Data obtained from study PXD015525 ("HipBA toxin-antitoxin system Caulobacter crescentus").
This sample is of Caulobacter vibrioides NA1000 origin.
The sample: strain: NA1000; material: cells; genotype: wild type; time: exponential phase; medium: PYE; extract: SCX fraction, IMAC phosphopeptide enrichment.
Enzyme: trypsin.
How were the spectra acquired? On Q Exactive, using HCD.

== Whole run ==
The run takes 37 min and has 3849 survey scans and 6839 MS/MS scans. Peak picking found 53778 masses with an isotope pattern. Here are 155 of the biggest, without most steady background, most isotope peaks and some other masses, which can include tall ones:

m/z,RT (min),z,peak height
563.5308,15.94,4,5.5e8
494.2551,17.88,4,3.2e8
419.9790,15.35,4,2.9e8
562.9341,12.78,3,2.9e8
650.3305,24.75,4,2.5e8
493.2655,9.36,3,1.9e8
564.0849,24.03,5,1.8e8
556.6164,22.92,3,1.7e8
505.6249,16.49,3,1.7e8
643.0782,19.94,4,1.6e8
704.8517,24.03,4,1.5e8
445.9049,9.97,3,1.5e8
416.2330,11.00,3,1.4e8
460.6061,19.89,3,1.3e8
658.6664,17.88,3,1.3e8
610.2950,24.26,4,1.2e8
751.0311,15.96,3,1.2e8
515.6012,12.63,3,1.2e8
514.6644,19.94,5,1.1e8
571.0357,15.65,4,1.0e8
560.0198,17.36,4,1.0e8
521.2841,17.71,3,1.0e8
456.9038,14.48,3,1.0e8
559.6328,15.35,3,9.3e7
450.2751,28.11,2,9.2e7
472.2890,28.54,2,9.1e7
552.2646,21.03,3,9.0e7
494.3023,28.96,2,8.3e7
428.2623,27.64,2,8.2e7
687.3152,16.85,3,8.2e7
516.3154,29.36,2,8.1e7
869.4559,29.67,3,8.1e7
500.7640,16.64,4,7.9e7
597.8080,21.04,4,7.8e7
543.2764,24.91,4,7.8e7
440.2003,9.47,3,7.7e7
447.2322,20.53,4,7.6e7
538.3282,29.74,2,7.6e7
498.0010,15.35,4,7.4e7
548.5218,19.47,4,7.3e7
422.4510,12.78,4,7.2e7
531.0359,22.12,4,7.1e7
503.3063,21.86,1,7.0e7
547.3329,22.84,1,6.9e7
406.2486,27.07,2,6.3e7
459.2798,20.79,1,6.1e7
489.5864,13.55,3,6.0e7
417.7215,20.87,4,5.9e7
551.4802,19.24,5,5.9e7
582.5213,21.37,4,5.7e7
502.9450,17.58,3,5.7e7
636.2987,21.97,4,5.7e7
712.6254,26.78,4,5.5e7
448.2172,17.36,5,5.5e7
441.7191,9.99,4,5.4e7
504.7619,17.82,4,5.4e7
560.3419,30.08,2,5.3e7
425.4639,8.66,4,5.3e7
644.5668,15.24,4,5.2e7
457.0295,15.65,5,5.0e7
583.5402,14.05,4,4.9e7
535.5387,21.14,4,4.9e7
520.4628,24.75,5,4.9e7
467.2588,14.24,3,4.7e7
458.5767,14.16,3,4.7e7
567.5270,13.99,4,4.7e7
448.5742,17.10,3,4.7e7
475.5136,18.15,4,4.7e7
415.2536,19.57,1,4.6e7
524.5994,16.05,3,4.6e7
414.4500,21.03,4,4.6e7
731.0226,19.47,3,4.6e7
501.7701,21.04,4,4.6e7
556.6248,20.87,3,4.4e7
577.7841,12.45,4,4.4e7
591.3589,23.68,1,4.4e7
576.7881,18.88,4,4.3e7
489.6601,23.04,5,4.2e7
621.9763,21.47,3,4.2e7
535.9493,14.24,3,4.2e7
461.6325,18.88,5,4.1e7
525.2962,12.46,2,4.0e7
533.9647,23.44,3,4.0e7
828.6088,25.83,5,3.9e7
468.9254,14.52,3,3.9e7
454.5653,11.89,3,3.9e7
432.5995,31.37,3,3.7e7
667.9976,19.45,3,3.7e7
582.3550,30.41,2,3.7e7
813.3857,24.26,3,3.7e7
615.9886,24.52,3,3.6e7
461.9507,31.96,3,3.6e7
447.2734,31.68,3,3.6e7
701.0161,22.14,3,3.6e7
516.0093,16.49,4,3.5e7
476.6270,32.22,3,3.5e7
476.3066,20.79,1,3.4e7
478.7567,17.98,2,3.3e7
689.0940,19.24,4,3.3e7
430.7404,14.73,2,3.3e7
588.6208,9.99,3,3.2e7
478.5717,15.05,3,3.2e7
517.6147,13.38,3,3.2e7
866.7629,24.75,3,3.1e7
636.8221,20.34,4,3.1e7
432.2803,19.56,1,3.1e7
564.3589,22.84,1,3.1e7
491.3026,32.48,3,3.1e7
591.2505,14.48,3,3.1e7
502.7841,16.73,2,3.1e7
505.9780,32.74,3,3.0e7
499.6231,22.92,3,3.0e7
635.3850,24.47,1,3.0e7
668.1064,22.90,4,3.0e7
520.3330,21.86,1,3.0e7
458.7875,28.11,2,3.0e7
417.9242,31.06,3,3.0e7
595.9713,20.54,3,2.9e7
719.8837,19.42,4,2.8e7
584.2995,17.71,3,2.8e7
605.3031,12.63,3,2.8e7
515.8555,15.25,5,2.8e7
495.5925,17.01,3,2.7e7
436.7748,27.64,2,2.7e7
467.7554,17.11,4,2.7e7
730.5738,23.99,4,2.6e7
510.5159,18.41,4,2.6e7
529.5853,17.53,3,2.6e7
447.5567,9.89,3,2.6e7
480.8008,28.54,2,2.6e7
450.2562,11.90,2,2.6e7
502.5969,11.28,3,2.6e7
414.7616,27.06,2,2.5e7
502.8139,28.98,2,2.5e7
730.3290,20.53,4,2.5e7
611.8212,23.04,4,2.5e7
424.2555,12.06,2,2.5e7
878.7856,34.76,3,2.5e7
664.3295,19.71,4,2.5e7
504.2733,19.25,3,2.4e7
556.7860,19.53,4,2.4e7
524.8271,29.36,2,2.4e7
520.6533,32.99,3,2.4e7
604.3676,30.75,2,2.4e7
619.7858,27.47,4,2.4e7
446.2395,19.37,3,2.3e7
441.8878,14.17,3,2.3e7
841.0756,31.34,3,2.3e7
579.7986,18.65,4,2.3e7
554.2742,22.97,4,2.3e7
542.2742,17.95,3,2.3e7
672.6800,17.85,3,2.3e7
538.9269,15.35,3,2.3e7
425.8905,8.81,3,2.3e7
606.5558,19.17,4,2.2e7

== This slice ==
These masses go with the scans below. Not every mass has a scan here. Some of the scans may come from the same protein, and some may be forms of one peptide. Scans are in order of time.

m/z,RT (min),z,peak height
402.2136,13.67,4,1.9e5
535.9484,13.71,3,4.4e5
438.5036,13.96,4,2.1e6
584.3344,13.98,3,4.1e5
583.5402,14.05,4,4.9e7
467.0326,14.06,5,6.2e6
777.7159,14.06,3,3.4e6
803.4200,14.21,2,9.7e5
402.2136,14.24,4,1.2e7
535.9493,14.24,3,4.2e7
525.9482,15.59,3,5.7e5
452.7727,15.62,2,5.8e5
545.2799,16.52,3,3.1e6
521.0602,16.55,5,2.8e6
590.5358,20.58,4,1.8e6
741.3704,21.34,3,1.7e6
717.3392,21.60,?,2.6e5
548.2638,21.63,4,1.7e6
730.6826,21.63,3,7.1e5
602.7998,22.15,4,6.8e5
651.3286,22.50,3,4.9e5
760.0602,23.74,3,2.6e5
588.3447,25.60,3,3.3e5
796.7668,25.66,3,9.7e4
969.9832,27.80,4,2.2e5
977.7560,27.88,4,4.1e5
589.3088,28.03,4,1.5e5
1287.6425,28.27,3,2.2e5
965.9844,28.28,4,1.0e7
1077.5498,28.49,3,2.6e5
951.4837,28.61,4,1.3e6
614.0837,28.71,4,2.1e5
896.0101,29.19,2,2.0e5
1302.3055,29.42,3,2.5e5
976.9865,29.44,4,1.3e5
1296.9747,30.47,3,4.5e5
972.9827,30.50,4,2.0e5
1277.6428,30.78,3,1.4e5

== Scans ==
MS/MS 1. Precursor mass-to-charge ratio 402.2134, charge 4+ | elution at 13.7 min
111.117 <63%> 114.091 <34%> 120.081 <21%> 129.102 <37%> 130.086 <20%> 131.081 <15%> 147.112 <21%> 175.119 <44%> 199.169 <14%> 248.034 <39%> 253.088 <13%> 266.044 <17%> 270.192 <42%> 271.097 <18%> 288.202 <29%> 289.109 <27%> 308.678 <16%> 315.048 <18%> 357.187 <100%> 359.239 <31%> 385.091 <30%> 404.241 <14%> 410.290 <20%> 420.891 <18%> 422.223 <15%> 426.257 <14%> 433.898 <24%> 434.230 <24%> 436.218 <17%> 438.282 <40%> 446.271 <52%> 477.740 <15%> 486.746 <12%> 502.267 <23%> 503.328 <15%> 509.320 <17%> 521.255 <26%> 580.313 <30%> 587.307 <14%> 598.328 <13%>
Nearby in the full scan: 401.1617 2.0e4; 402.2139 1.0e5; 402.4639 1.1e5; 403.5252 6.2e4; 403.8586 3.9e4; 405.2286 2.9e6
Hits:
#1 GRDRLDSATSTSALR, 99%
Protein: TonB-dependent receptor (CCNA_03248, A0A0H3CB68)
Fragment annotation:
y1 175.119
y2-H2O 270.192
y2 288.202
y6-H2O^2 308.678
b6^2 357.187
y3 359.239
b8^2 436.218
y4 446.271
b9-H2O^2 477.740
b9^2 486.746
b10-H2O^2 521.255

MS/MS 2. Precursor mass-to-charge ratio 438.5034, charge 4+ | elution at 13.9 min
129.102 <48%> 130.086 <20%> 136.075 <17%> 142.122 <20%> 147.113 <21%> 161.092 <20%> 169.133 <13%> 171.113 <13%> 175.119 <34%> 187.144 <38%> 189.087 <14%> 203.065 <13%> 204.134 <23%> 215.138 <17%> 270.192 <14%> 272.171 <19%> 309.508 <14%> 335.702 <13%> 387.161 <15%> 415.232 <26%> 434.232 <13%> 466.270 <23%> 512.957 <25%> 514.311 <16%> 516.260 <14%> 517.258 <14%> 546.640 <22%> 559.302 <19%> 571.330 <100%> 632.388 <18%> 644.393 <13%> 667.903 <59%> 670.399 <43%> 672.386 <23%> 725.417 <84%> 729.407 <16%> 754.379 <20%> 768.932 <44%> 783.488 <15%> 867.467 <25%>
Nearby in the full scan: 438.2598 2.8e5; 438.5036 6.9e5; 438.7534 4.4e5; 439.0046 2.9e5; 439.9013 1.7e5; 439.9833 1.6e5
Hits:
#1 ITSDAQRPVLVGNKPR, 99%
Protein: a variant or close relative of TonB-dependent receptor (CCNA_03248, A0A0H3CB68)
Fragment annotation:
int(TS-CO) 161.092
y1 175.119
a2 187.144
int(TS) 189.087
int(SD) 203.065
b2 215.138
y2 272.171
y6^2 335.702
y14^3 512.957
y4 514.311
y15^3 546.640
y5 571.330
y11^2 632.388
y12^2 667.903
y6 670.399
y13^2 725.417
b7-H2O 754.379
y14^2 768.932
y7 783.488

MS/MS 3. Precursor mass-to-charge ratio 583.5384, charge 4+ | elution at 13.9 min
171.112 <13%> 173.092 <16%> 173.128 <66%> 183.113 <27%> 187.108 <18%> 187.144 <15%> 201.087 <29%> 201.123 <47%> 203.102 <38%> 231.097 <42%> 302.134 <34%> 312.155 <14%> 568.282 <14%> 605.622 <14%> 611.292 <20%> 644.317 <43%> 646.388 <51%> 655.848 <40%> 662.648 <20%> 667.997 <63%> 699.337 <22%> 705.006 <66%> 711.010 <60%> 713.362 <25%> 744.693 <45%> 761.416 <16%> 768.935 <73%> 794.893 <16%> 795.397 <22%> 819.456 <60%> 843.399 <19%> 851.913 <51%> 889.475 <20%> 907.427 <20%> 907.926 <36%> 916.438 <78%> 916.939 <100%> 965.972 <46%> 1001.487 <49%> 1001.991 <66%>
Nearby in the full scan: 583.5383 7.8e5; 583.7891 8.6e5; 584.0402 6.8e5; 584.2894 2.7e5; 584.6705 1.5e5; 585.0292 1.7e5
Hits:
#1 VTEAVENYDRQHQDLRTEK, 99%
Protein: M28 Zn-Peptidase (CCNA_00933, A0A0H3C4Z2)
Fragment annotation:
int(AV) 171.112
int(EA-CO) 173.092
a2 173.128
b2-H2O 183.113
int(EA) 201.087
b2 201.123
int(TE-CO) 203.102
int(TE) 231.097
int(TEA) 302.134
b3-H2O 312.155
y13^3 568.282
y14^3 611.292
y15^3 644.317
y5 646.388
y10^2 655.848
y16^3 667.997
y17^3 711.010
y11^2 713.362
y18^3 744.693
y6 761.416
y12^2 794.893
y12^2 iso1 795.397
y13-NH3^2 843.399
y13^2 851.913
y7 889.475
y14-H2O^2 907.427
y14-NH3^2 907.926
y14^2 916.438
y14^2 iso1 916.939
y15^2 965.972
y16^2 1001.487
y16^2 iso1 1001.991

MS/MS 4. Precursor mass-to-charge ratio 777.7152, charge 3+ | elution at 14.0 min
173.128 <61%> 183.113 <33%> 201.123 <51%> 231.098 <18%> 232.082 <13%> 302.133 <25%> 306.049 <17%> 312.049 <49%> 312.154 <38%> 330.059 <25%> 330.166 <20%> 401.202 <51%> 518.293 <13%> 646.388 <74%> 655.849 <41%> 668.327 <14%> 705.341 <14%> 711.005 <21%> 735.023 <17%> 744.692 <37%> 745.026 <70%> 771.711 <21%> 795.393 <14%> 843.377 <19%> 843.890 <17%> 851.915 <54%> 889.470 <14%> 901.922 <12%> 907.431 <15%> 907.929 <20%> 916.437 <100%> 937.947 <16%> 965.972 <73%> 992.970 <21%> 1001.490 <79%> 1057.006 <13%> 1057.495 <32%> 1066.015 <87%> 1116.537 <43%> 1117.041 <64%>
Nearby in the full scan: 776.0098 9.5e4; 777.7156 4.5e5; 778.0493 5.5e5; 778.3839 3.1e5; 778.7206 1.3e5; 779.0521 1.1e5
Same neutral mass as scan 3, at another charge and at about the same time. Recurring here: that scan's y7, y10^2, y13^2, y14^2, y15^2, y16^2, y17^3 and y18^3.
Hits:
#1 VTEAVENYDRQHQDLRTEK, 99%
Protein: M28 Zn-Peptidase (CCNA_00933, A0A0H3C4Z2)
Fragment annotation:
a2 173.128
b2-H2O 183.113
b2 201.123
int(TE) 231.098
int(TEA) 302.133
b3-H2O 312.154
b3 330.166
b4 401.202
y5 646.388
y10^2 655.849
y17^3 711.005
y18^3 744.692
y18^3 iso1 745.026
precursor-H2O^3 771.711
b14^2 843.377
y13^2 851.915
y7 889.470
y14-H2O^2 907.431
y14-NH3^2 907.929
y14^2 916.437
y15^2 965.972
y16-NH3^2 992.970
y16^2 1001.490
y17-H2O^2 1057.006
y17-NH3^2 1057.495
y17^2 1066.015
y18^2 1116.537
y18^2 iso1 1117.041

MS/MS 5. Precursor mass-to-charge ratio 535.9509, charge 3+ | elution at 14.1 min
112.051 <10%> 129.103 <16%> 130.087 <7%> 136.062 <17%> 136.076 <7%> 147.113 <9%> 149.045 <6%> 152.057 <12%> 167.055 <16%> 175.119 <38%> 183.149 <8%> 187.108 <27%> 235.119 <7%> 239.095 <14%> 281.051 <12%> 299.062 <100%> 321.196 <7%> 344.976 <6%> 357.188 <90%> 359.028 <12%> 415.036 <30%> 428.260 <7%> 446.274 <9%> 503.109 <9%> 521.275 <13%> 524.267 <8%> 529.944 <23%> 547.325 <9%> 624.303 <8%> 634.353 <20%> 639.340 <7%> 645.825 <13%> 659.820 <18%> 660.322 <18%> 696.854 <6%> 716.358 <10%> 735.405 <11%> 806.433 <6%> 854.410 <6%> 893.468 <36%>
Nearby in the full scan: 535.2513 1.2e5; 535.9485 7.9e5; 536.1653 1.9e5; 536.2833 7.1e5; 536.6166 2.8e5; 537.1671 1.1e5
The same neutral mass as scan 1, in a different charge state and at about the same time. Recurring here: scan 1's b6^2, y1 and y4.
Hits:
#1 GRDRLDSATSTSALR, 99%
Protein: TonB-dependent receptor (CCNA_03248, A0A0H3CB68)
Fragment annotation:
y1 175.119
b6^2 357.188
y4-H2O 428.260
y4 446.274
precursor-H2O^3 529.944
y5 547.325
b12^2 624.303
y6 634.353
y12^2 639.340
b13^2 659.820
b13^2 iso1 660.322
y13^2 696.854
b14^2 716.358
y7 735.405
y8 806.433
b8-NH3 854.410
y9 893.468

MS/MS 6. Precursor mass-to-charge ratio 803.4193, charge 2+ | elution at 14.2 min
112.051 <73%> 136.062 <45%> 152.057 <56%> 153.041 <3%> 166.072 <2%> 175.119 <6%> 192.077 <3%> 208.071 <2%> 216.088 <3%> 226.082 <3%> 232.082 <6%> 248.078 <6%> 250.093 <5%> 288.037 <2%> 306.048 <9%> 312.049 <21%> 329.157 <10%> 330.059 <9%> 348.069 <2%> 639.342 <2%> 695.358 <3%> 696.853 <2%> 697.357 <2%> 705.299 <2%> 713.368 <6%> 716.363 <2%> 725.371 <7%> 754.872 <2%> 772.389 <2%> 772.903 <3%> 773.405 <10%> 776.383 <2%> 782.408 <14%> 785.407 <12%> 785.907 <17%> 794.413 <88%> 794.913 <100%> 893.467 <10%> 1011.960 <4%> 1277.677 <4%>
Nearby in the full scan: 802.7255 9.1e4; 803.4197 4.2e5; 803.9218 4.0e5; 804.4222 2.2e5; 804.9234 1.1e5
Same neutral mass as scan 5, at another charge and at about the same time. Recurring here: that scan's b14^2, y1, y9, y12^2 and y13^2.
Hits:
#1 GRDRLDSATSTSALR, 90%
Protein: TonB-dependent receptor (CCNA_03248, A0A0H3CB68)
Fragment annotation:
y1 175.119
b3 329.157
y12^2 639.342
b6-H2O 695.358
y13^2 696.853
y13^2 iso1 697.357
b6 713.368
b14^2 716.363
precursor-H2O^2 794.413
precursor-NH3^2 794.913
y9 893.467
y12 1277.677

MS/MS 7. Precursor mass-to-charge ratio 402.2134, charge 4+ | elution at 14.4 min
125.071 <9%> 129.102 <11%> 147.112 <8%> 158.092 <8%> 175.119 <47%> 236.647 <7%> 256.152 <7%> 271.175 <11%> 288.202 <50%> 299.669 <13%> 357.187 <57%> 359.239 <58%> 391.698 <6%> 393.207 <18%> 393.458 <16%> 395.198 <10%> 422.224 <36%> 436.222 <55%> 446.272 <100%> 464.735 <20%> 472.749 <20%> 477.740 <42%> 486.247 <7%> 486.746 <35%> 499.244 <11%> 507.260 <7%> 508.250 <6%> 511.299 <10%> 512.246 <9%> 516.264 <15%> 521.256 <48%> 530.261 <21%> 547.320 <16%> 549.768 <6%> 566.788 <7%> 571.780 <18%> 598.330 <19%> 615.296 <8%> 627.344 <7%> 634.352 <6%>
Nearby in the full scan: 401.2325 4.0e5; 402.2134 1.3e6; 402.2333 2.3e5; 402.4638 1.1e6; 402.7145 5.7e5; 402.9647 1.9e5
The same precursor as scan 1. The peaks in common include scan 1's b6^2, b8^2, b9^2, y1, y2, y3 and y4.
Hits:
#1 GRDRLDSATSTSALR, 99%
Protein: TonB-dependent receptor (CCNA_03248, A0A0H3CB68)
Fragment annotation:
y1-NH3 158.092
y1 175.119
y2-NH3 271.175
y2 288.202
b6^2 357.187
y3 359.239
b7-H2O^2 391.698
b8^2 436.222
y4 446.272
b9-H2O^2 477.740
b9^2 486.746
b10-H2O^2 521.256
b10^2 530.261
y5 547.320
b11-H2O^2 571.780
b12-H2O^2 615.296
y6 634.352

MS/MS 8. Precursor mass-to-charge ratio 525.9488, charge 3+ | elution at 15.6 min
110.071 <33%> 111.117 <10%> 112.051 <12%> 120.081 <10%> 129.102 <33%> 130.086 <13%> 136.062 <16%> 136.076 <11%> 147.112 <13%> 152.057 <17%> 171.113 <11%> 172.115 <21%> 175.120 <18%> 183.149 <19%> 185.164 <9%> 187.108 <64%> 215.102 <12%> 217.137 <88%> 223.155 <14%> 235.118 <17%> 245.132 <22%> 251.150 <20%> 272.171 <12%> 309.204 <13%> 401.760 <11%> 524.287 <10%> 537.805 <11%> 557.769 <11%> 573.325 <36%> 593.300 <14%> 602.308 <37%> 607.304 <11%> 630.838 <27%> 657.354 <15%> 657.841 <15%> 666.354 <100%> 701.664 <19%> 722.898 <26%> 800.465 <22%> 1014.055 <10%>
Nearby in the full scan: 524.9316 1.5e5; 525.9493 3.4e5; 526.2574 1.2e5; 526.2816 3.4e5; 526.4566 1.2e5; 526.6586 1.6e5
Hits:
#1 MLADASGVSGDRLRK, 90%
Protein: Replicative DNA helicase (CCNA_01737, A0A0H3C7A8)
Fragment annotation:
y1-H2O 129.102
y1-NH3 130.086
y1 147.112
int(VS) 187.108
a2 217.137
b2 245.132
y10^2 537.805
y11^2 573.325
y12^2 630.838
y13-H2O^2 657.354
y13-NH3^2 657.841
y13^2 666.354
y14^2 722.898

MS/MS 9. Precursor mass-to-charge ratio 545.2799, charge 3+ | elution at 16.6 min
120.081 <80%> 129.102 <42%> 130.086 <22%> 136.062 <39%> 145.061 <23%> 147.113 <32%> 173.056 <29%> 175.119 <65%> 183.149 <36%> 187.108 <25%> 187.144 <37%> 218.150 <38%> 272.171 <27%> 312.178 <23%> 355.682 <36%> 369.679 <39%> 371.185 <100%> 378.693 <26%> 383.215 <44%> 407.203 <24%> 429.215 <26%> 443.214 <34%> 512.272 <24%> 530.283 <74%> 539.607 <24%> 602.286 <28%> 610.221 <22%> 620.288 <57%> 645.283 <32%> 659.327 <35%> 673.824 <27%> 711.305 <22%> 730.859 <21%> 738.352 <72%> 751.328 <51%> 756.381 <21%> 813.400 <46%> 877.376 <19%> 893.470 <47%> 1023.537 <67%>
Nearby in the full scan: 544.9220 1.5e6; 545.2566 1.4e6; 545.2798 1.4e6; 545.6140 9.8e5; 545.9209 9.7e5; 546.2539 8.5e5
Hits: none found

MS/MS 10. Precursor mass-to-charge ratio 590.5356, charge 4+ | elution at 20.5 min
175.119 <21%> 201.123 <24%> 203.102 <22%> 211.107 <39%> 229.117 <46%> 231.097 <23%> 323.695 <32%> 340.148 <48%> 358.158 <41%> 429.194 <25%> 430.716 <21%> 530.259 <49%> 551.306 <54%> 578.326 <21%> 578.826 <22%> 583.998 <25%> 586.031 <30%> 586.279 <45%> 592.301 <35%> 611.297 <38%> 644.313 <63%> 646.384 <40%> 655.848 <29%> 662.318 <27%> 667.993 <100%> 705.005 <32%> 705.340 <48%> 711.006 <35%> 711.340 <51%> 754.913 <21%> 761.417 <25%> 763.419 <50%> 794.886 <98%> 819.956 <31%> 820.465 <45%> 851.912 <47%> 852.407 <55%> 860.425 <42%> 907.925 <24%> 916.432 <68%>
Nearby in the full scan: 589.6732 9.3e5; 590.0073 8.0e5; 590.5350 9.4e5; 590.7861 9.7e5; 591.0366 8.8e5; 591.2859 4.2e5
Relative to scan 3, the neutral mass is about 27.99 Da heavier. Recurring here: that scan's y10^2, y12^2, y13^2, y14^2, y14^3, y15^3, y16^3 and y17^3. Shifted by that mass: scan 3's b2 to 229.117.
Hits:
#1 [Formyl]-VTEAVENYDRQHQDLRTEK, 85%
Protein: M28 Zn-Peptidase (CCNA_00933, A0A0H3C4Z2)
Fragment annotation:
a2 201.123
int(TE-CO) 203.102
b2-H2O 211.107
b2 229.117
int(TE) 231.097
y5^2 323.695
b3-H2O 340.148
b3 358.158
b4 429.194
y12^3 530.259
precursor-H2O^4 586.031
precursor-NH3^4 586.279
y14^3 611.297
y15^3 644.313
y5 646.384
y10^2 655.848
y16^3 667.993
y17^3 711.006
y17^3 iso1 711.340
y6 761.417
y12^2 794.886
y13^2 851.912
y13^2 iso1 852.407
y14-NH3^2 907.925
y14^2 916.432

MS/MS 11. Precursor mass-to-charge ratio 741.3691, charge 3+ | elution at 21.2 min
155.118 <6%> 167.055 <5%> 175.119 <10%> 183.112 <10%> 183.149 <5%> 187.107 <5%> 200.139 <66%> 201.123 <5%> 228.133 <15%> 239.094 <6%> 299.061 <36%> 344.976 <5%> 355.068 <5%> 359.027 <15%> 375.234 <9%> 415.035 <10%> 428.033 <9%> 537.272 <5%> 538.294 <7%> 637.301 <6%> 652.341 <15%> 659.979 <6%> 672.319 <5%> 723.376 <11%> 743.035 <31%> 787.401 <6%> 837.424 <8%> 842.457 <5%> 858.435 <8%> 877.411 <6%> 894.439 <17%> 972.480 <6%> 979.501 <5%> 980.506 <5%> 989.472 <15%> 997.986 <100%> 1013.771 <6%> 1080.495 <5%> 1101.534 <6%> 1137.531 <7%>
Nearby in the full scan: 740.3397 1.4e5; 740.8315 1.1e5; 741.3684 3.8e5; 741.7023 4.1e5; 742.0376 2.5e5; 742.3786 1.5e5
Hits:
#1 NIPGIRAEYAGGEGNANYSIR, 99%
Protein: TonB-dependent receptor (CCNA_03248, A0A0H3CB68)
Fragment annotation:
y1 175.119
int(SI-H2O) 183.112
a2 200.139
int(SI) 201.123
b2 228.133
y3 375.234
y4 538.294
y5 652.341
y6 723.376
y7 837.424
y8-NH3 877.411
y8 894.439
y19-NH3^2 989.472
y19^2 997.986
y10 1080.495
y11 1137.531

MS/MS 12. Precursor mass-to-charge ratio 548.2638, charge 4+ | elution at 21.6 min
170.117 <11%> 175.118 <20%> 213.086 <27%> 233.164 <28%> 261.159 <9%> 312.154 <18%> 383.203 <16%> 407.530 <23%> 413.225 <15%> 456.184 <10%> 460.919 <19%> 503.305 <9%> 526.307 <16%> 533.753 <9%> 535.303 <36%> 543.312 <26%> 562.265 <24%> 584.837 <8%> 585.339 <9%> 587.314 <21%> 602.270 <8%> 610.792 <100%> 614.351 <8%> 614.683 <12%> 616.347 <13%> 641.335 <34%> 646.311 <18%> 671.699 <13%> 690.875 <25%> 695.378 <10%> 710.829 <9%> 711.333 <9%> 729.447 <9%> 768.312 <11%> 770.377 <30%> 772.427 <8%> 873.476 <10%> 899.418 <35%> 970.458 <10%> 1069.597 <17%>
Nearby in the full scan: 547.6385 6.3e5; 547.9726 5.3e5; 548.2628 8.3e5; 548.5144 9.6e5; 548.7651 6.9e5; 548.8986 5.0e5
Hits:
#1 ARANLDEEAPGWDFDATRR, 99%
Protein: Alpha-1,2-mannosidase (CCNA_00567, A0A0H3C749)
Fragment annotation:
y1 175.118
y6^2 383.203
y10^3 407.530
b4 413.225
int(PGWD) 456.184
y4 503.305
b5 526.307
y8^2 533.753
y9^2 562.265
y10^2 610.792
b6 641.335
y11^2 646.311
y12^2 710.829
y12^2 iso1 711.333
b7 770.377
b8 899.418
b9 970.458

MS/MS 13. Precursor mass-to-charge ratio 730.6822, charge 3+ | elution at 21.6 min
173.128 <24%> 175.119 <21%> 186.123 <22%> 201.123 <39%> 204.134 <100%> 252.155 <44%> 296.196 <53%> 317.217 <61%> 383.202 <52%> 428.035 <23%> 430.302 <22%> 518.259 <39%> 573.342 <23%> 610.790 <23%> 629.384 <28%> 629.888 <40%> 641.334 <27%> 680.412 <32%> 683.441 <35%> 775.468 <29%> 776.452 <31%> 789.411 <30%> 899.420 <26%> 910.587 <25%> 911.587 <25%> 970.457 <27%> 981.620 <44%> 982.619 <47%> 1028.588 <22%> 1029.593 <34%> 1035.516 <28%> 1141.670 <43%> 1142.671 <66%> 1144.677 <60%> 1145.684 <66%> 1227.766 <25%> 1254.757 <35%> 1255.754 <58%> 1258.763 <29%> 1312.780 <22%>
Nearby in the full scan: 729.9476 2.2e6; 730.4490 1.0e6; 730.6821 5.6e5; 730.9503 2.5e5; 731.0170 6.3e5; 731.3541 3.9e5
The same neutral mass as scan 12, at another charge and at about the same time. The peaks in common include scan 12's b6, b8, b9, y1, y6^2 and y10^2.
Hits:
#1 ARANLDEEAPGWDFDATRR, 90%
Protein: Alpha-1,2-mannosidase (CCNA_00567, A0A0H3C749)
Fragment annotation:
y1 175.119
y4^2 252.155
y6^2 383.202
y10^2 610.790
b6 641.334
b8 899.420
b9 970.457
Probably mixed in: VTIYAARPGVIIGK/2 at m/z 729.45, with b2 201.123, y2 204.134, y3 317.217, y4 430.302, y7 683.441, y10 981.620, b10 1028.588, b11 1141.670, y11 1144.677, b12 1254.757

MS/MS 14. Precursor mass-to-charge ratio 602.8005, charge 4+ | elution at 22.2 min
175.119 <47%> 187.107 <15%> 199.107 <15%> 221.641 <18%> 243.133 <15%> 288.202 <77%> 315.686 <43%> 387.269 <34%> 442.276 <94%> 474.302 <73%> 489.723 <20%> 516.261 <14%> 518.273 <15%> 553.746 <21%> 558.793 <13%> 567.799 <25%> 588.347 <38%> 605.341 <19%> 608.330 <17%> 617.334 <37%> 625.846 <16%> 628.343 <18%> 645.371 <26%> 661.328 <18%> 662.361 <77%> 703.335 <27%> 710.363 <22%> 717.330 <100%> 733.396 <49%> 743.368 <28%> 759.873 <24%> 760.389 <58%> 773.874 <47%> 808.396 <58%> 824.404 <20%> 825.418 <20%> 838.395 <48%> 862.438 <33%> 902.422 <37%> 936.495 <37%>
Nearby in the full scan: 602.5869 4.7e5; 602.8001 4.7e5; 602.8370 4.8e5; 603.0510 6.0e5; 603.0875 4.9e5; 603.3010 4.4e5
Hits:
#1 TDRYGRGGDQVPMLEAGYPAVR, 90%
Protein: M28 Zn-Peptidase (CCNA_00933, A0A0H3C4Z2)
Fragment annotation:
y1 175.119
y4^2 221.641
int(LE) 243.133
y4 442.276
b9^2 489.723
b10^2 553.746
y5 605.341
y6 662.361
b13^2 717.330
y7 733.396
b14^2 773.874
b15^2 838.395
y8 862.438
b17^2 902.422

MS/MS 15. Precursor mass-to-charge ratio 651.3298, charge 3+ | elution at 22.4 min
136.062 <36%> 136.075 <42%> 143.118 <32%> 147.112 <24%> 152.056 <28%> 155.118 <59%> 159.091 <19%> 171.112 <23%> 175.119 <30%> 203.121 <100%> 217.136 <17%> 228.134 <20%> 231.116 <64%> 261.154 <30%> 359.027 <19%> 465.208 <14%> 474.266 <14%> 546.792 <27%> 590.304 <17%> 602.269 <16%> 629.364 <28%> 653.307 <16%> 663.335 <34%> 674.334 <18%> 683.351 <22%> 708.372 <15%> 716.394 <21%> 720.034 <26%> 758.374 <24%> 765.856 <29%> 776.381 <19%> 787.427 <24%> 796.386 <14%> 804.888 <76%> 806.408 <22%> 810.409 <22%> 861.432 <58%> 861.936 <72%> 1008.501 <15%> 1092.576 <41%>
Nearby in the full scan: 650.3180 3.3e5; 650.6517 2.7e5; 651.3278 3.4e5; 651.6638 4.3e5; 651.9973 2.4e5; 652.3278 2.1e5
Hits:
#1 VMIGGEWSPAHASPASIGGK, 99%
Protein: Glyoxalase family protein (CCNA_01338, A0A0H3C7N5)
Fragment annotation:
int(IG-CO) 143.118
y1 147.112
immonium W 159.091
int(IG) 171.112
a2 203.121
int(IGG) 228.134
b2 231.116
y3 261.154
y12^2 546.792
y13^2 590.304
y7 629.364
b13-H2O^2 653.307
y14-H2O^2 674.334
y14^2 683.351
y8 716.394
y16^2 776.381
y9 787.427
y17-NH3^2 796.386
y17^2 804.888
y18^2 861.432
y18^2 iso1 861.936
y12 1092.576

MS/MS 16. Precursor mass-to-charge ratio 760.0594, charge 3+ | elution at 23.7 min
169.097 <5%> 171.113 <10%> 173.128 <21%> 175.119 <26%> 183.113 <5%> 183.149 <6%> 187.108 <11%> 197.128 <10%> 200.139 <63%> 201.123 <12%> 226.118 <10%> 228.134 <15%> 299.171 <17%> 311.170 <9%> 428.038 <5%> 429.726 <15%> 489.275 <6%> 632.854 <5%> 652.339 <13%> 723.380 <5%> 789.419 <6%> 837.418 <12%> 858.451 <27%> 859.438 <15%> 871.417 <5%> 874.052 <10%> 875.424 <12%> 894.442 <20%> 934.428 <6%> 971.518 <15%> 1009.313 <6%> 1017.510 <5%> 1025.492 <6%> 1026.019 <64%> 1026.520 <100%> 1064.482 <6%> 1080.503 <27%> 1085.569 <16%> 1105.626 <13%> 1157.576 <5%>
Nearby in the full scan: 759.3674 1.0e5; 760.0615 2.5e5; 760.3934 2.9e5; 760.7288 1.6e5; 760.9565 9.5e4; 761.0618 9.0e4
Hits:
#1 NIPGIRAEYAIGEGNANYSIR, 90%
Protein: a variant or close relative of TonB-dependent receptor (CCNA_03248, A0A0H3CB68)
Fragment annotation:
int(GI) 171.113
int(SI-CO) 173.128
y1 175.119
int(SI-H2O) 183.113
a2 200.139
int(SI) 201.123
b2 228.134
y5 652.339
y6 723.380
y7 837.418
y8 894.442
y19-NH3^2 1017.510
y19^2 1026.019
y19^2 iso1 1026.520
y10 1080.503
b10 1085.569

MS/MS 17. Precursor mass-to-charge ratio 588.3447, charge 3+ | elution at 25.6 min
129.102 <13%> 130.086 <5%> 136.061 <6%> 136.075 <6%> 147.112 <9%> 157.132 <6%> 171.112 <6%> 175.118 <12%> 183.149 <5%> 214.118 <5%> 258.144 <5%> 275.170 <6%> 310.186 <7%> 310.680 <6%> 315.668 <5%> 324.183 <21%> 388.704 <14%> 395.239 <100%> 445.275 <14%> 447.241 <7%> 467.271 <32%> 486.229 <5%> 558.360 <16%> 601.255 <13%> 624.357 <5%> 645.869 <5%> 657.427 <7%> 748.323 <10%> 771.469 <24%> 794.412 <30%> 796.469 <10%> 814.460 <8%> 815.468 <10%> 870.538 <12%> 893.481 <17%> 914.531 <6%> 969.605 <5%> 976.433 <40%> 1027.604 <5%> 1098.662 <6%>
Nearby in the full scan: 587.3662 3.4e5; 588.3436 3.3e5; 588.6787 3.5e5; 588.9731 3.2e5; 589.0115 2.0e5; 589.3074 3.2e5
Hits:
#1 RVPNPTEVVNVLGIQK, 99%
Protein: M28 Zn-Peptidase (CCNA_00933, A0A0H3C4Z2)
Fragment annotation:
y1-H2O 129.102
y1-NH3 130.086
y1 147.112
int(LG) 171.112
int(VN) 214.118
y2-NH3 258.144
y2 275.170
b6-H2O^2 324.183
b7-H2O^2 388.704
y4 445.275
b8^2 447.241
b4 467.271
y5 558.360
y6 657.427
y7 771.469
b7 794.412
y8 870.538
b8 893.481
y9 969.605
Probably mixed in: RVDDDFIDPLTFRR/3 at m/z 588.97, with y1 175.118, b4 486.229, b5 601.255, b6 748.323, b8 976.433

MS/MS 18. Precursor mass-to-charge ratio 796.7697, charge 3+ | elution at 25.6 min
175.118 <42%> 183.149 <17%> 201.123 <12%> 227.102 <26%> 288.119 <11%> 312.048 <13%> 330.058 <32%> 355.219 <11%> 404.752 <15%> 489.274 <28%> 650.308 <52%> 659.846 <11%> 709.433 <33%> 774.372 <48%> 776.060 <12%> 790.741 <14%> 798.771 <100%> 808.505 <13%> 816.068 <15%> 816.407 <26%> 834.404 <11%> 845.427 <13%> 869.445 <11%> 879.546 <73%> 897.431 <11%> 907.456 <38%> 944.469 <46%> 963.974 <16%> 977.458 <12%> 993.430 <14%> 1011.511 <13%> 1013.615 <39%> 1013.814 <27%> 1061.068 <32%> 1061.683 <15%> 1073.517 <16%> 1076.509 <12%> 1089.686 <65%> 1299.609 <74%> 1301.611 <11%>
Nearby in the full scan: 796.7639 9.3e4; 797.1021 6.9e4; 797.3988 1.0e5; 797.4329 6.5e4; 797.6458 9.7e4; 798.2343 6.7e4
Hits:
#1 IRPSAIAVAPIPEEGLGEAINDR, 90%
Protein: Threonylcarbamoyl-AMP synthase (CCNA_03501, A0A0H3CDG1)
Fragment annotation:
y1 175.118
int(PE) 227.102
b7^2 355.219
b8^2 404.752
y12^2 650.308
b7 709.433
y7 774.372
b8 808.505
y8-H2O 869.445
b9 879.546
y9 944.469
y20^2 1011.511
a11 1061.683
y10 1073.517
b11 1089.686
y12 1299.609

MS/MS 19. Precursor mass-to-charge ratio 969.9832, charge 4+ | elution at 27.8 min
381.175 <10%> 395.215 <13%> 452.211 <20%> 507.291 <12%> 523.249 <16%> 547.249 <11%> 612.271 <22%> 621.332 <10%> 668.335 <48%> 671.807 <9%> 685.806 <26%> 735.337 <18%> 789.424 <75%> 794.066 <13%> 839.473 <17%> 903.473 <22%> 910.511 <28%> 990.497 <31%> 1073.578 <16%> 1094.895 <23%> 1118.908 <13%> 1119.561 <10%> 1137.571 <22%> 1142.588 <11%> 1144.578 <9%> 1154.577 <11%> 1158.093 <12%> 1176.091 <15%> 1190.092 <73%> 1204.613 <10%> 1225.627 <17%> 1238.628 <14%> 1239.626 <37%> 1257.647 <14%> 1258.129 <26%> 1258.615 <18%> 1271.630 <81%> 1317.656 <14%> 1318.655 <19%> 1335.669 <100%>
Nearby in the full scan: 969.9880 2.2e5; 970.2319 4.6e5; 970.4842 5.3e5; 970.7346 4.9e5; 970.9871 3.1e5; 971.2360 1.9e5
Hits:
#1 LM[Oxidation]DDRTPSYQFVPIRVTGTNAYPTFSNPANFNVK, 90%
Protein: TonB-dependent receptor (CCNA_03248, A0A0H3CB68)
Fragment annotation:
y7^2 395.215
y4 507.291
int(PTFSN) 547.249
b10^2 612.271
y5 621.332
y12^2 668.335
b11^2 685.806
b12^2 735.337
y7 789.424
y8 903.473
y9 990.497
y10-H2O 1119.561
y10 1137.571
b20^2 1154.577
b21^2 1190.092
y22^2 1204.613
y11 1238.628
b22^2 1271.630
y12-H2O 1317.656
y12-NH3 1318.655
y12 1335.669

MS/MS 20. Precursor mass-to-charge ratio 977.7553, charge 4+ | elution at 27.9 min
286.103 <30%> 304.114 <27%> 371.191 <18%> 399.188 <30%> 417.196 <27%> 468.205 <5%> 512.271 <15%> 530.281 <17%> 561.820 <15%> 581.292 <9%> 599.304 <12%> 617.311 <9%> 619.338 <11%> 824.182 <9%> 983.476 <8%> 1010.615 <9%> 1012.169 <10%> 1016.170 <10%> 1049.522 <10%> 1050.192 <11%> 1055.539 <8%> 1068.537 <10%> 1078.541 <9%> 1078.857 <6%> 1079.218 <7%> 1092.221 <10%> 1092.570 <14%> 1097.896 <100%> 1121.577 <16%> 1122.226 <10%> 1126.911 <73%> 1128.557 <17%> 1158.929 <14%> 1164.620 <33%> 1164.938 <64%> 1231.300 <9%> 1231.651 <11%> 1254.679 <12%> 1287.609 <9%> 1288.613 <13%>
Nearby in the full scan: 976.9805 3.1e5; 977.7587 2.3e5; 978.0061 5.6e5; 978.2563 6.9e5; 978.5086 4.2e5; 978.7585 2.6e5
Hits:
#1 TDSLLSPYVSNVIRLDQNNNLAQDDLRDGQHAVVK, 60%
Protein: a variant or close relative of TonB-dependent receptor (CCNA_03248, A0A0H3CB68), if the peptide is right
Fragment annotation:
b3-H2O 286.103
b3 304.114
b4-H2O 399.188
b4 417.196
b5-H2O 512.271
b5 530.281
y10^2 561.820
b6-H2O 599.304
b6 617.311
y11^2 619.338
y29^3 1097.896
y30^3 1126.911
y31^3 1164.620
y33^3 1231.300

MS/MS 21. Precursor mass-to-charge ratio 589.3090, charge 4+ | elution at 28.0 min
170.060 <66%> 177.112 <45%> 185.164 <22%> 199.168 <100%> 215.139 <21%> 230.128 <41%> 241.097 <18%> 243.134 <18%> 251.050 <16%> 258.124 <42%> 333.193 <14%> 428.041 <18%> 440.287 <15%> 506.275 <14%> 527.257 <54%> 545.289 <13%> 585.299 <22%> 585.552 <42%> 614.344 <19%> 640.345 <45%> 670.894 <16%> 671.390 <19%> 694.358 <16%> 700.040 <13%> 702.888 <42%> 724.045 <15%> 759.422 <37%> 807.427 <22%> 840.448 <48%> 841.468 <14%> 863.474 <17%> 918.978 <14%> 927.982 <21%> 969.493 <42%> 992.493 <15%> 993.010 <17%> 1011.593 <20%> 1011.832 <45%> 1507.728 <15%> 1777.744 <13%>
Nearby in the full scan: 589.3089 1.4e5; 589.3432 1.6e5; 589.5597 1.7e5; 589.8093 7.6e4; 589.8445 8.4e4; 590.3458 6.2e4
Hits:
#1 WALEELGRPYAVETVLHQDK, 90%
Protein: Glutathione S-transferase (CCNA_02995, A0A0H3CDM5)
Fragment annotation:
a2 230.128
b2 258.124
y4 527.257
y5 640.345
y7 840.448
y15^2 863.474
y16-H2O^2 918.978
y16^2 927.982
y8 969.493
y17^2 992.493

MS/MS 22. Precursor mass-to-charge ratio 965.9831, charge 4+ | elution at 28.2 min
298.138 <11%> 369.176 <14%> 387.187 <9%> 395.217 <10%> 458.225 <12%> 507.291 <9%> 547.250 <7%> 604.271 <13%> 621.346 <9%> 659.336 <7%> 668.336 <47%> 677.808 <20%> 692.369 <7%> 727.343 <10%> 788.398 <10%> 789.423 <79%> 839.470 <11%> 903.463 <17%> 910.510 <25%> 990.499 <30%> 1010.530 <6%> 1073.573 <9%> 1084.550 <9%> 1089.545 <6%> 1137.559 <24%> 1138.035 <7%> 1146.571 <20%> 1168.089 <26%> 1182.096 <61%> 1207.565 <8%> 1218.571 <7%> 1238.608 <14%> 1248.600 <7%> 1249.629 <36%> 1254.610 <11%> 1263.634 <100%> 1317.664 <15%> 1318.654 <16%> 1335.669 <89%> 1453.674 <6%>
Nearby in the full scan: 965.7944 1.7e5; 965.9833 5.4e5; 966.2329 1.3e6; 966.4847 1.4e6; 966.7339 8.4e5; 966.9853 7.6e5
Against scan 19, this peptide measures about 16.00 Da lighter. Shared peaks include scan 19's y7, y7^2, y8, y9, y10, y11, y12 and y12^2. Moved by the same mass, divided by the ion's charge: scan 19's b10^2 to 604.271, b11^2 to 677.808, b12^2 to 727.343, b20^2 to 1146.571, b21^2 to 1182.096.
Hits:
#1 LMDDRTPSYQFVPIRVTGTNAYPTFSNPANFNVK, 90%
Protein: TonB-dependent receptor (CCNA_03248, A0A0H3CB68)
Fragment annotation:
y7^2 395.217
y4 507.291
int(PTFSN) 547.250
b10^2 604.271
y5 621.346
y12-H2O^2 659.336
y12^2 668.336
b11^2 677.808
y6 692.369
b12^2 727.343
b21^3 788.398
y7 789.423
y8 903.463
y9 990.499
b17^2 1010.530
b19^2 1089.545
y10 1137.559
b20^2 1146.571
b21^2 1182.096
y11 1238.608
b22-H2O^2 1254.610
b22^2 1263.634
y12-H2O 1317.664
y12-NH3 1318.654
y12 1335.669
b12 1453.674

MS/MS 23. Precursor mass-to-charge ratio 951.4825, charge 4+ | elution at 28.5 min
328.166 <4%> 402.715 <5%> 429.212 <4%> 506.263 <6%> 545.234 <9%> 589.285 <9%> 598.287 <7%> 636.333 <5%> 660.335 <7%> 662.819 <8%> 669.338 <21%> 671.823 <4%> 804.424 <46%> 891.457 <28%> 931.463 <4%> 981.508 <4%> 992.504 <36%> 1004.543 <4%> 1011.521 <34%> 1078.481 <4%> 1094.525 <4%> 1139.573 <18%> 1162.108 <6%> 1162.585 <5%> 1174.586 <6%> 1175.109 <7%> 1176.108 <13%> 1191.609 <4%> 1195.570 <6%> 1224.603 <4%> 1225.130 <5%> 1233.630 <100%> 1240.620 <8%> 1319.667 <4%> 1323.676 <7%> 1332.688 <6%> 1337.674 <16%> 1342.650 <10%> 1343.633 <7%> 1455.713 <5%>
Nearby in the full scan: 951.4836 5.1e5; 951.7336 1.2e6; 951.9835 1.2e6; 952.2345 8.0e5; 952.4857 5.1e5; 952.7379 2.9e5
Hits:
#1 YLNDRTPAYTFIPVRVTGTNADPTFTSPANFDIK, 90%
Protein: a variant or close relative of TonB-dependent receptor (CCNA_03248, A0A0H3CB68)
Fragment annotation:
y7^2 402.715
int(PANFD) 545.234
b10-H2O^2 589.285
b10^2 598.287
y5 636.333
y12-H2O^2 660.335
b11-H2O^2 662.819
y12^2 669.338
b11^2 671.823
y7 804.424
y8 891.457
b8 931.463
y9 992.504
b17^2 1004.543
b9 1094.525
y10 1139.573
y22^2 1174.586
b21^2 1176.108
b10 1195.570
b22^2 1233.630
y11 1240.620
y12-H2O 1319.667
b24-H2O^2 1323.676
y12 1337.674
b11 1342.650
b12 1455.713

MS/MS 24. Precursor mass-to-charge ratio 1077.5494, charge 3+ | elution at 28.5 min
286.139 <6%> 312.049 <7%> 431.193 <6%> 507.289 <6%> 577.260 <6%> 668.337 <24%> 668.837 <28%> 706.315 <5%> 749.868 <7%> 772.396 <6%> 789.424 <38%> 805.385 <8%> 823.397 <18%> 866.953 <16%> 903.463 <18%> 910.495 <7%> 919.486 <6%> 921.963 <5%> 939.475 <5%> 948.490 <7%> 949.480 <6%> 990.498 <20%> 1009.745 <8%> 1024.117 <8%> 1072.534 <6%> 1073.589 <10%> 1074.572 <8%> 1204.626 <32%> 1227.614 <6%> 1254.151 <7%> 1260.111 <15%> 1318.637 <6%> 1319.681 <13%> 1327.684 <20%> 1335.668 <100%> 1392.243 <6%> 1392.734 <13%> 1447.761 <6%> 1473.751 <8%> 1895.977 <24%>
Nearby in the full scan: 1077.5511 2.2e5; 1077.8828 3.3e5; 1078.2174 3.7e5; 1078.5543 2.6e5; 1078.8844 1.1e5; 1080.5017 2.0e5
Against scan 22, this peptide measures about 630.28 Da lighter. The peaks in common include that scan's y4, y7, y8, y9, y12 and y12^2. Moved by the same mass, divided by the ion's charge: that scan's b12 to 823.397 (b7 here), b21^2 to 866.953 (b16^2 here), b22^2 to 948.490 (b17^2 here).
Hits:
#1 TPSYQFVPIRVTGTNAYPTFSNPANFNVK, 90%
Protein: TonB-dependent receptor (CCNA_03248, A0A0H3CB68)
Fragment annotation:
b3 286.139
b4-H2O 431.193
y4 507.289
b5 577.260
y12^2 668.337
y12^2 iso1 668.837
b6-H2O 706.315
y13^2 749.868
y7-NH3 772.396
y7 789.424
b7-H2O 805.385
b7 823.397
b16^2 866.953
y8 903.463
b17-H2O^2 939.475
b17^2 948.490
y9 990.498
y22^2 1204.626
y23^2 1254.151
y12-NH3 1318.637
y24^2 1327.684
y12 1335.668
b17 1895.977

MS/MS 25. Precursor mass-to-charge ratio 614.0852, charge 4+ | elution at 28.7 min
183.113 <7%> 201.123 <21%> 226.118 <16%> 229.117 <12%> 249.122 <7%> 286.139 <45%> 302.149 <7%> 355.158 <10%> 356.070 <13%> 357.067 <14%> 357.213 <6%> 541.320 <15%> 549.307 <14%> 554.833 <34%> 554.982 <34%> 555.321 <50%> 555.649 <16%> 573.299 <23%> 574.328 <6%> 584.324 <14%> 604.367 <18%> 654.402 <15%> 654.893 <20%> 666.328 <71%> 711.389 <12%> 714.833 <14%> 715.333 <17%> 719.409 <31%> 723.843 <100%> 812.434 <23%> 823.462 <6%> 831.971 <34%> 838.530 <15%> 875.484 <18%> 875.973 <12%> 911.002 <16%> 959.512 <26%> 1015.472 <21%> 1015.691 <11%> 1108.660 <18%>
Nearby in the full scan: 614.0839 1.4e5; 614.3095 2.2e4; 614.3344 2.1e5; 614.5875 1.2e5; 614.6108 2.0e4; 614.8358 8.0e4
Hits:
#1 GDLVFTASPQETVGAAAALLHTRK, 90%
Protein: CBS domain containing protein (CCNA_02709, A0A0H3CBA0)
Fragment annotation:
b3 286.139
int(PQE) 355.158
y4 541.320
y11^2 554.833
y16^3 554.982
y16^3 iso1 555.321
y12^2 604.367
y5 654.402
y13^2 654.893
y14^2 719.409
y16-NH3^2 823.462
y16^2 831.971
y7 838.530
y17^2 875.484
y18^2 911.002
y11 1108.660

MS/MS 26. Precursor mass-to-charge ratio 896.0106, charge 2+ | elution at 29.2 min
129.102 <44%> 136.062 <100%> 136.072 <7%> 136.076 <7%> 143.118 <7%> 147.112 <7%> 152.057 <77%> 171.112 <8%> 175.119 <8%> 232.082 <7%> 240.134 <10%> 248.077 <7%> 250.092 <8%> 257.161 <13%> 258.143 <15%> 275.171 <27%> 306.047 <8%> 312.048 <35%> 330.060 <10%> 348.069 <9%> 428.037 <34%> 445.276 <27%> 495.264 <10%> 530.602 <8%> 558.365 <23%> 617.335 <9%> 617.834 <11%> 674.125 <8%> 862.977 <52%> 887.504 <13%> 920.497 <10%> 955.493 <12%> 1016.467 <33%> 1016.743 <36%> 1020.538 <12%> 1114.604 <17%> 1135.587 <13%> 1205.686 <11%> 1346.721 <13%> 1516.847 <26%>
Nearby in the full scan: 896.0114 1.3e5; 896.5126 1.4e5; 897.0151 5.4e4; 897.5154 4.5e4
Hits:
#1 [Formyl]-RVPNPTEVVNVLGIQK, 30%
Protein: M28 Zn-Peptidase (CCNA_00933, A0A0H3C4Z2), if the peptide is right
Fragment annotation:
y1-H2O 129.102
y1 147.112
y2-H2O 257.161
y2-NH3 258.143
y2 275.171
y4 445.276
b4 495.264
y5 558.365
b11^2 617.335
b11^2 iso1 617.834
precursor-NH3^2 887.504
b9 1020.538
b12 1346.721
b14 1516.847

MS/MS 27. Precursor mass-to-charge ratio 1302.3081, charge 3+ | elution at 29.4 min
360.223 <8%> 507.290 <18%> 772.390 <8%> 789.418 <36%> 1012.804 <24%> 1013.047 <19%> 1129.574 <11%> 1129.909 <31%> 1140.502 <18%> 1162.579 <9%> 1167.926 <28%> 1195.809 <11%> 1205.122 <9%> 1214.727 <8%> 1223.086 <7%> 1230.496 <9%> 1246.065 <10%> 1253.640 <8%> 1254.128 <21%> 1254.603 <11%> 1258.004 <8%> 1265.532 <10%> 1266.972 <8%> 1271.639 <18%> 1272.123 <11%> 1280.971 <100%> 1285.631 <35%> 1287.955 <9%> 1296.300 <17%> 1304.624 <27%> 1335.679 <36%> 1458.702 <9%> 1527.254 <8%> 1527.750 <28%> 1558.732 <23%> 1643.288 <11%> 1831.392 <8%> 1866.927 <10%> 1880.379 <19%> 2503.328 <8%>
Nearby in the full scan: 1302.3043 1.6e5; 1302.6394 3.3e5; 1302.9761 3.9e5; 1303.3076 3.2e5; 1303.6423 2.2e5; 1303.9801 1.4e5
Hits: unassigned

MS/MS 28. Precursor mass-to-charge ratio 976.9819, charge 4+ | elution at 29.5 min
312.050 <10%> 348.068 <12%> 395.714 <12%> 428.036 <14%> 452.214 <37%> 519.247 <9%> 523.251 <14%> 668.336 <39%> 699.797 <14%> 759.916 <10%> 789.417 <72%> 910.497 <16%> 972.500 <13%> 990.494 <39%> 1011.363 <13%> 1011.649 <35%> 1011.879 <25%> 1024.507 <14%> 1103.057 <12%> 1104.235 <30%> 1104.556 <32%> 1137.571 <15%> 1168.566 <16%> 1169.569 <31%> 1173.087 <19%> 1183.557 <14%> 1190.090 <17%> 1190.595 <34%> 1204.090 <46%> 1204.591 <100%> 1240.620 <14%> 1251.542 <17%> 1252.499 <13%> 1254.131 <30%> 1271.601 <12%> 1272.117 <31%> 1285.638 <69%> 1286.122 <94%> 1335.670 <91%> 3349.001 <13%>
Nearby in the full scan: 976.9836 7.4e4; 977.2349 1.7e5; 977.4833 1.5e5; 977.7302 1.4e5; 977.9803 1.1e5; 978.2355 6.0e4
Hits: unassigned

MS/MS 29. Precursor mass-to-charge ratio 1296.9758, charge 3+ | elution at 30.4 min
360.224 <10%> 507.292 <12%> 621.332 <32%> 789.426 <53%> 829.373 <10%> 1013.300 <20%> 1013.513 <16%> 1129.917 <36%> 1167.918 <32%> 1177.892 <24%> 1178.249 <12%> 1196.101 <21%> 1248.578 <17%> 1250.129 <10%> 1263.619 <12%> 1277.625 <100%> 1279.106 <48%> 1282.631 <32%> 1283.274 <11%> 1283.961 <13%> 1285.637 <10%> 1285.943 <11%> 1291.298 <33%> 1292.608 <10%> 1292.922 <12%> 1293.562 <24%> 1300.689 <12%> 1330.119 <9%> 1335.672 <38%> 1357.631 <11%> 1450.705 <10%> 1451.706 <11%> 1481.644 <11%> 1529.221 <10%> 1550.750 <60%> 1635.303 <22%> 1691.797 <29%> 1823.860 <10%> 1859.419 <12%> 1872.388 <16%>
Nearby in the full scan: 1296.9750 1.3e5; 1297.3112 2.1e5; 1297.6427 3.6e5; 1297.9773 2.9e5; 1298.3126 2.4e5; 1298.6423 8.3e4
Hits:
#1 [Formyl]-LMDDRTPSYQFVPIRVTGTNAYPTFSNPANFNVK, 35%
Protein: TonB-dependent receptor (CCNA_03248, A0A0H3CB68), if the peptide is right
Fragment annotation:
y3 360.224
y4 507.292
y5 621.332
y7 789.426
y31^3 1167.918
b21^2 1196.101
b22^2 1277.625
precursor-NH3^3 1291.298
y12 1335.672
b27^2 1550.750
b14 1691.797
y17-H2O 1823.860

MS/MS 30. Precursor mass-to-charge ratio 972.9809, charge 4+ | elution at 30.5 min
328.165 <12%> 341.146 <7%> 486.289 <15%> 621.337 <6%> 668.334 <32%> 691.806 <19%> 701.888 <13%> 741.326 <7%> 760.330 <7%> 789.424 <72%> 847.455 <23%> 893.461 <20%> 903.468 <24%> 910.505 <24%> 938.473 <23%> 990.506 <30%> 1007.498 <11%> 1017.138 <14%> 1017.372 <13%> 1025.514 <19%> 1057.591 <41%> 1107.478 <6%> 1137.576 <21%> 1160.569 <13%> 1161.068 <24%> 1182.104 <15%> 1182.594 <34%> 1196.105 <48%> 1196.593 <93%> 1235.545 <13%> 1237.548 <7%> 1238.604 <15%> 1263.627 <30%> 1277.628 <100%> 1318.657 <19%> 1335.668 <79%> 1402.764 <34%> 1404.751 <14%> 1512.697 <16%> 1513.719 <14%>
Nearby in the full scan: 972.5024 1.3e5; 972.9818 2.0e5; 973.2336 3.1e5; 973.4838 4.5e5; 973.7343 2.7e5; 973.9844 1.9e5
Hits: no reliable match

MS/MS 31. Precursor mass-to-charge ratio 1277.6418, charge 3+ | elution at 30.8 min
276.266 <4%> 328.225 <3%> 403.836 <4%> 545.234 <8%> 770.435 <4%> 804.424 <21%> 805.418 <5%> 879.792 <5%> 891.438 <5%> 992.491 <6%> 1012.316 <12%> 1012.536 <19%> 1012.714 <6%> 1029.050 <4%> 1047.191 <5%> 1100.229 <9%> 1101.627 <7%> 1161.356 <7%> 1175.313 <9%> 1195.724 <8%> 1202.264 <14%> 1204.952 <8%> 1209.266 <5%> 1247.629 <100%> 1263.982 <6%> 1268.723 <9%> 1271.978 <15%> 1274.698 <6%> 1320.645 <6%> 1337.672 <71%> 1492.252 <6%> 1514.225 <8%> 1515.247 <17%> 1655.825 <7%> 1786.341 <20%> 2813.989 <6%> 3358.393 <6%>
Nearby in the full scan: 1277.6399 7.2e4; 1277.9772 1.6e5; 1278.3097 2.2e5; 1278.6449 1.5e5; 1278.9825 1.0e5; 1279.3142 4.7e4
Hits: unassigned

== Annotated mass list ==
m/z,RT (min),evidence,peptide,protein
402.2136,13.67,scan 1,GRDRLDSATSTSALR,TonB-dependent receptor (A0A0H3CB68)
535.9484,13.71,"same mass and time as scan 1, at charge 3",GRDRLDSATSTSALR,TonB-dependent receptor (A0A0H3CB68)
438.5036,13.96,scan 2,ITSDAQRPVLVGNKPR,a variant or close relative of TonB-dependent receptor (A0A0H3CB68)
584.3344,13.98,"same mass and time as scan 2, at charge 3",ITSDAQRPVLVGNKPR,a variant or close relative of TonB-dependent receptor (A0A0H3CB68)
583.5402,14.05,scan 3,VTEAVENYDRQHQDLRTEK,M28 Zn-Peptidase (A0A0H3C4Z2)
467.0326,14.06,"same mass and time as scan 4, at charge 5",VTEAVENYDRQHQDLRTEK,M28 Zn-Peptidase (A0A0H3C4Z2)
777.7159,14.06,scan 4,VTEAVENYDRQHQDLRTEK,M28 Zn-Peptidase (A0A0H3C4Z2)
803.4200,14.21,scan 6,GRDRLDSATSTSALR,TonB-dependent receptor (A0A0H3CB68)
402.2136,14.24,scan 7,GRDRLDSATSTSALR,TonB-dependent receptor (A0A0H3CB68)
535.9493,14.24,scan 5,GRDRLDSATSTSALR,TonB-dependent receptor (A0A0H3CB68)
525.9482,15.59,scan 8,MLADASGVSGDRLRK,Replicative DNA helicase (A0A0H3C7A8)
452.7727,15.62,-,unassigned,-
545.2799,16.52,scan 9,unassigned,-
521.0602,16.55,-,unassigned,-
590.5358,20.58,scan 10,[Formyl]-VTEAVENYDRQHQDLRTEK,M28 Zn-Peptidase (A0A0H3C4Z2)
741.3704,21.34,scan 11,NIPGIRAEYAGGEGNANYSIR,TonB-dependent receptor (A0A0H3CB68)
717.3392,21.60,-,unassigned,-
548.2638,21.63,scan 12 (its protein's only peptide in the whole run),ARANLDEEAPGWDFDATRR,"Alpha-1,2-mannosidase (A0A0H3C749) (rests on one peptide)"
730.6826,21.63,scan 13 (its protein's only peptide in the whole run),ARANLDEEAPGWDFDATRR,"Alpha-1,2-mannosidase (A0A0H3C749) (rests on one peptide)"
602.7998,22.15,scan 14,TDRYGRGGDQVPMLEAGYPAVR,M28 Zn-Peptidase (A0A0H3C4Z2)
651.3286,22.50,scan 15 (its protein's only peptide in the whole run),VMIGGEWSPAHASPASIGGK,Glyoxalase family protein (A0A0H3C7N5) (rests on one peptide)
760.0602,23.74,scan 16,NIPGIRAEYAIGEGNANYSIR,a variant or close relative of TonB-dependent receptor (A0A0H3CB68)
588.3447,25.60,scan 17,RVPNPTEVVNVLGIQK,M28 Zn-Peptidase (A0A0H3C4Z2)
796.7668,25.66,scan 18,IRPSAIAVAPIPEEGLGEAINDR,Threonylcarbamoyl-AMP synthase (A0A0H3CDG1)
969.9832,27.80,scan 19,LM[Oxidation]DDRTPSYQFVPIRVTGTNAYPTFSNPANFNVK,TonB-dependent receptor (A0A0H3CB68)
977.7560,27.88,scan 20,TDSLLSPYVSNVIRLDQNNNLAQDDLRDGQHAVVK (uncertain),"a variant or close relative of TonB-dependent receptor (A0A0H3CB68), if the peptide is right"
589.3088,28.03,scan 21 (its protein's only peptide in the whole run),WALEELGRPYAVETVLHQDK,Glutathione S-transferase (A0A0H3CDM5) (rests on one peptide)
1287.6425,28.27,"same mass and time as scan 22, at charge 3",LMDDRTPSYQFVPIRVTGTNAYPTFSNPANFNVK,TonB-dependent receptor (A0A0H3CB68)
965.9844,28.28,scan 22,LMDDRTPSYQFVPIRVTGTNAYPTFSNPANFNVK,TonB-dependent receptor (A0A0H3CB68)
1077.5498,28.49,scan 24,TPSYQFVPIRVTGTNAYPTFSNPANFNVK,TonB-dependent receptor (A0A0H3CB68)
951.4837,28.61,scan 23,YLNDRTPAYTFIPVRVTGTNADPTFTSPANFDIK,a variant or close relative of TonB-dependent receptor (A0A0H3CB68)
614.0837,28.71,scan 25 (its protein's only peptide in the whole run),GDLVFTASPQETVGAAAALLHTRK,CBS domain containing protein (A0A0H3CBA0) (rests on one peptide)
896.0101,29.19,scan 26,[Formyl]-RVPNPTEVVNVLGIQK (only a guess),"M28 Zn-Peptidase (A0A0H3C4Z2), if the peptide is right"
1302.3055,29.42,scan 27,unassigned,-
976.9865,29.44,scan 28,unassigned,-
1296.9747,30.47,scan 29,[Formyl]-LMDDRTPSYQFVPIRVTGTNAYPTFSNPANFNVK (only a guess),"TonB-dependent receptor (A0A0H3CB68), if the peptide is right"
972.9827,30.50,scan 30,unassigned,-
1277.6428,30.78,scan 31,unassigned,-

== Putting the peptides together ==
- Scans 1, 2, 5, 6, 7, 11, 16, 19, 22, 23 and 24: 7 peptides of TonB-dependent receptor (CCNA_03248, A0A0H3CB68) or of its close relatives. Scans 20 and 29 may belong here too.
- Scans 3, 4, 10, 14 and 17: 3 peptides of M28 Zn-Peptidase (CCNA_00933, A0A0H3C4Z2). These scans cover residues 111-126 and 293-333 of its 468 residues. Scan 26 may belong here too.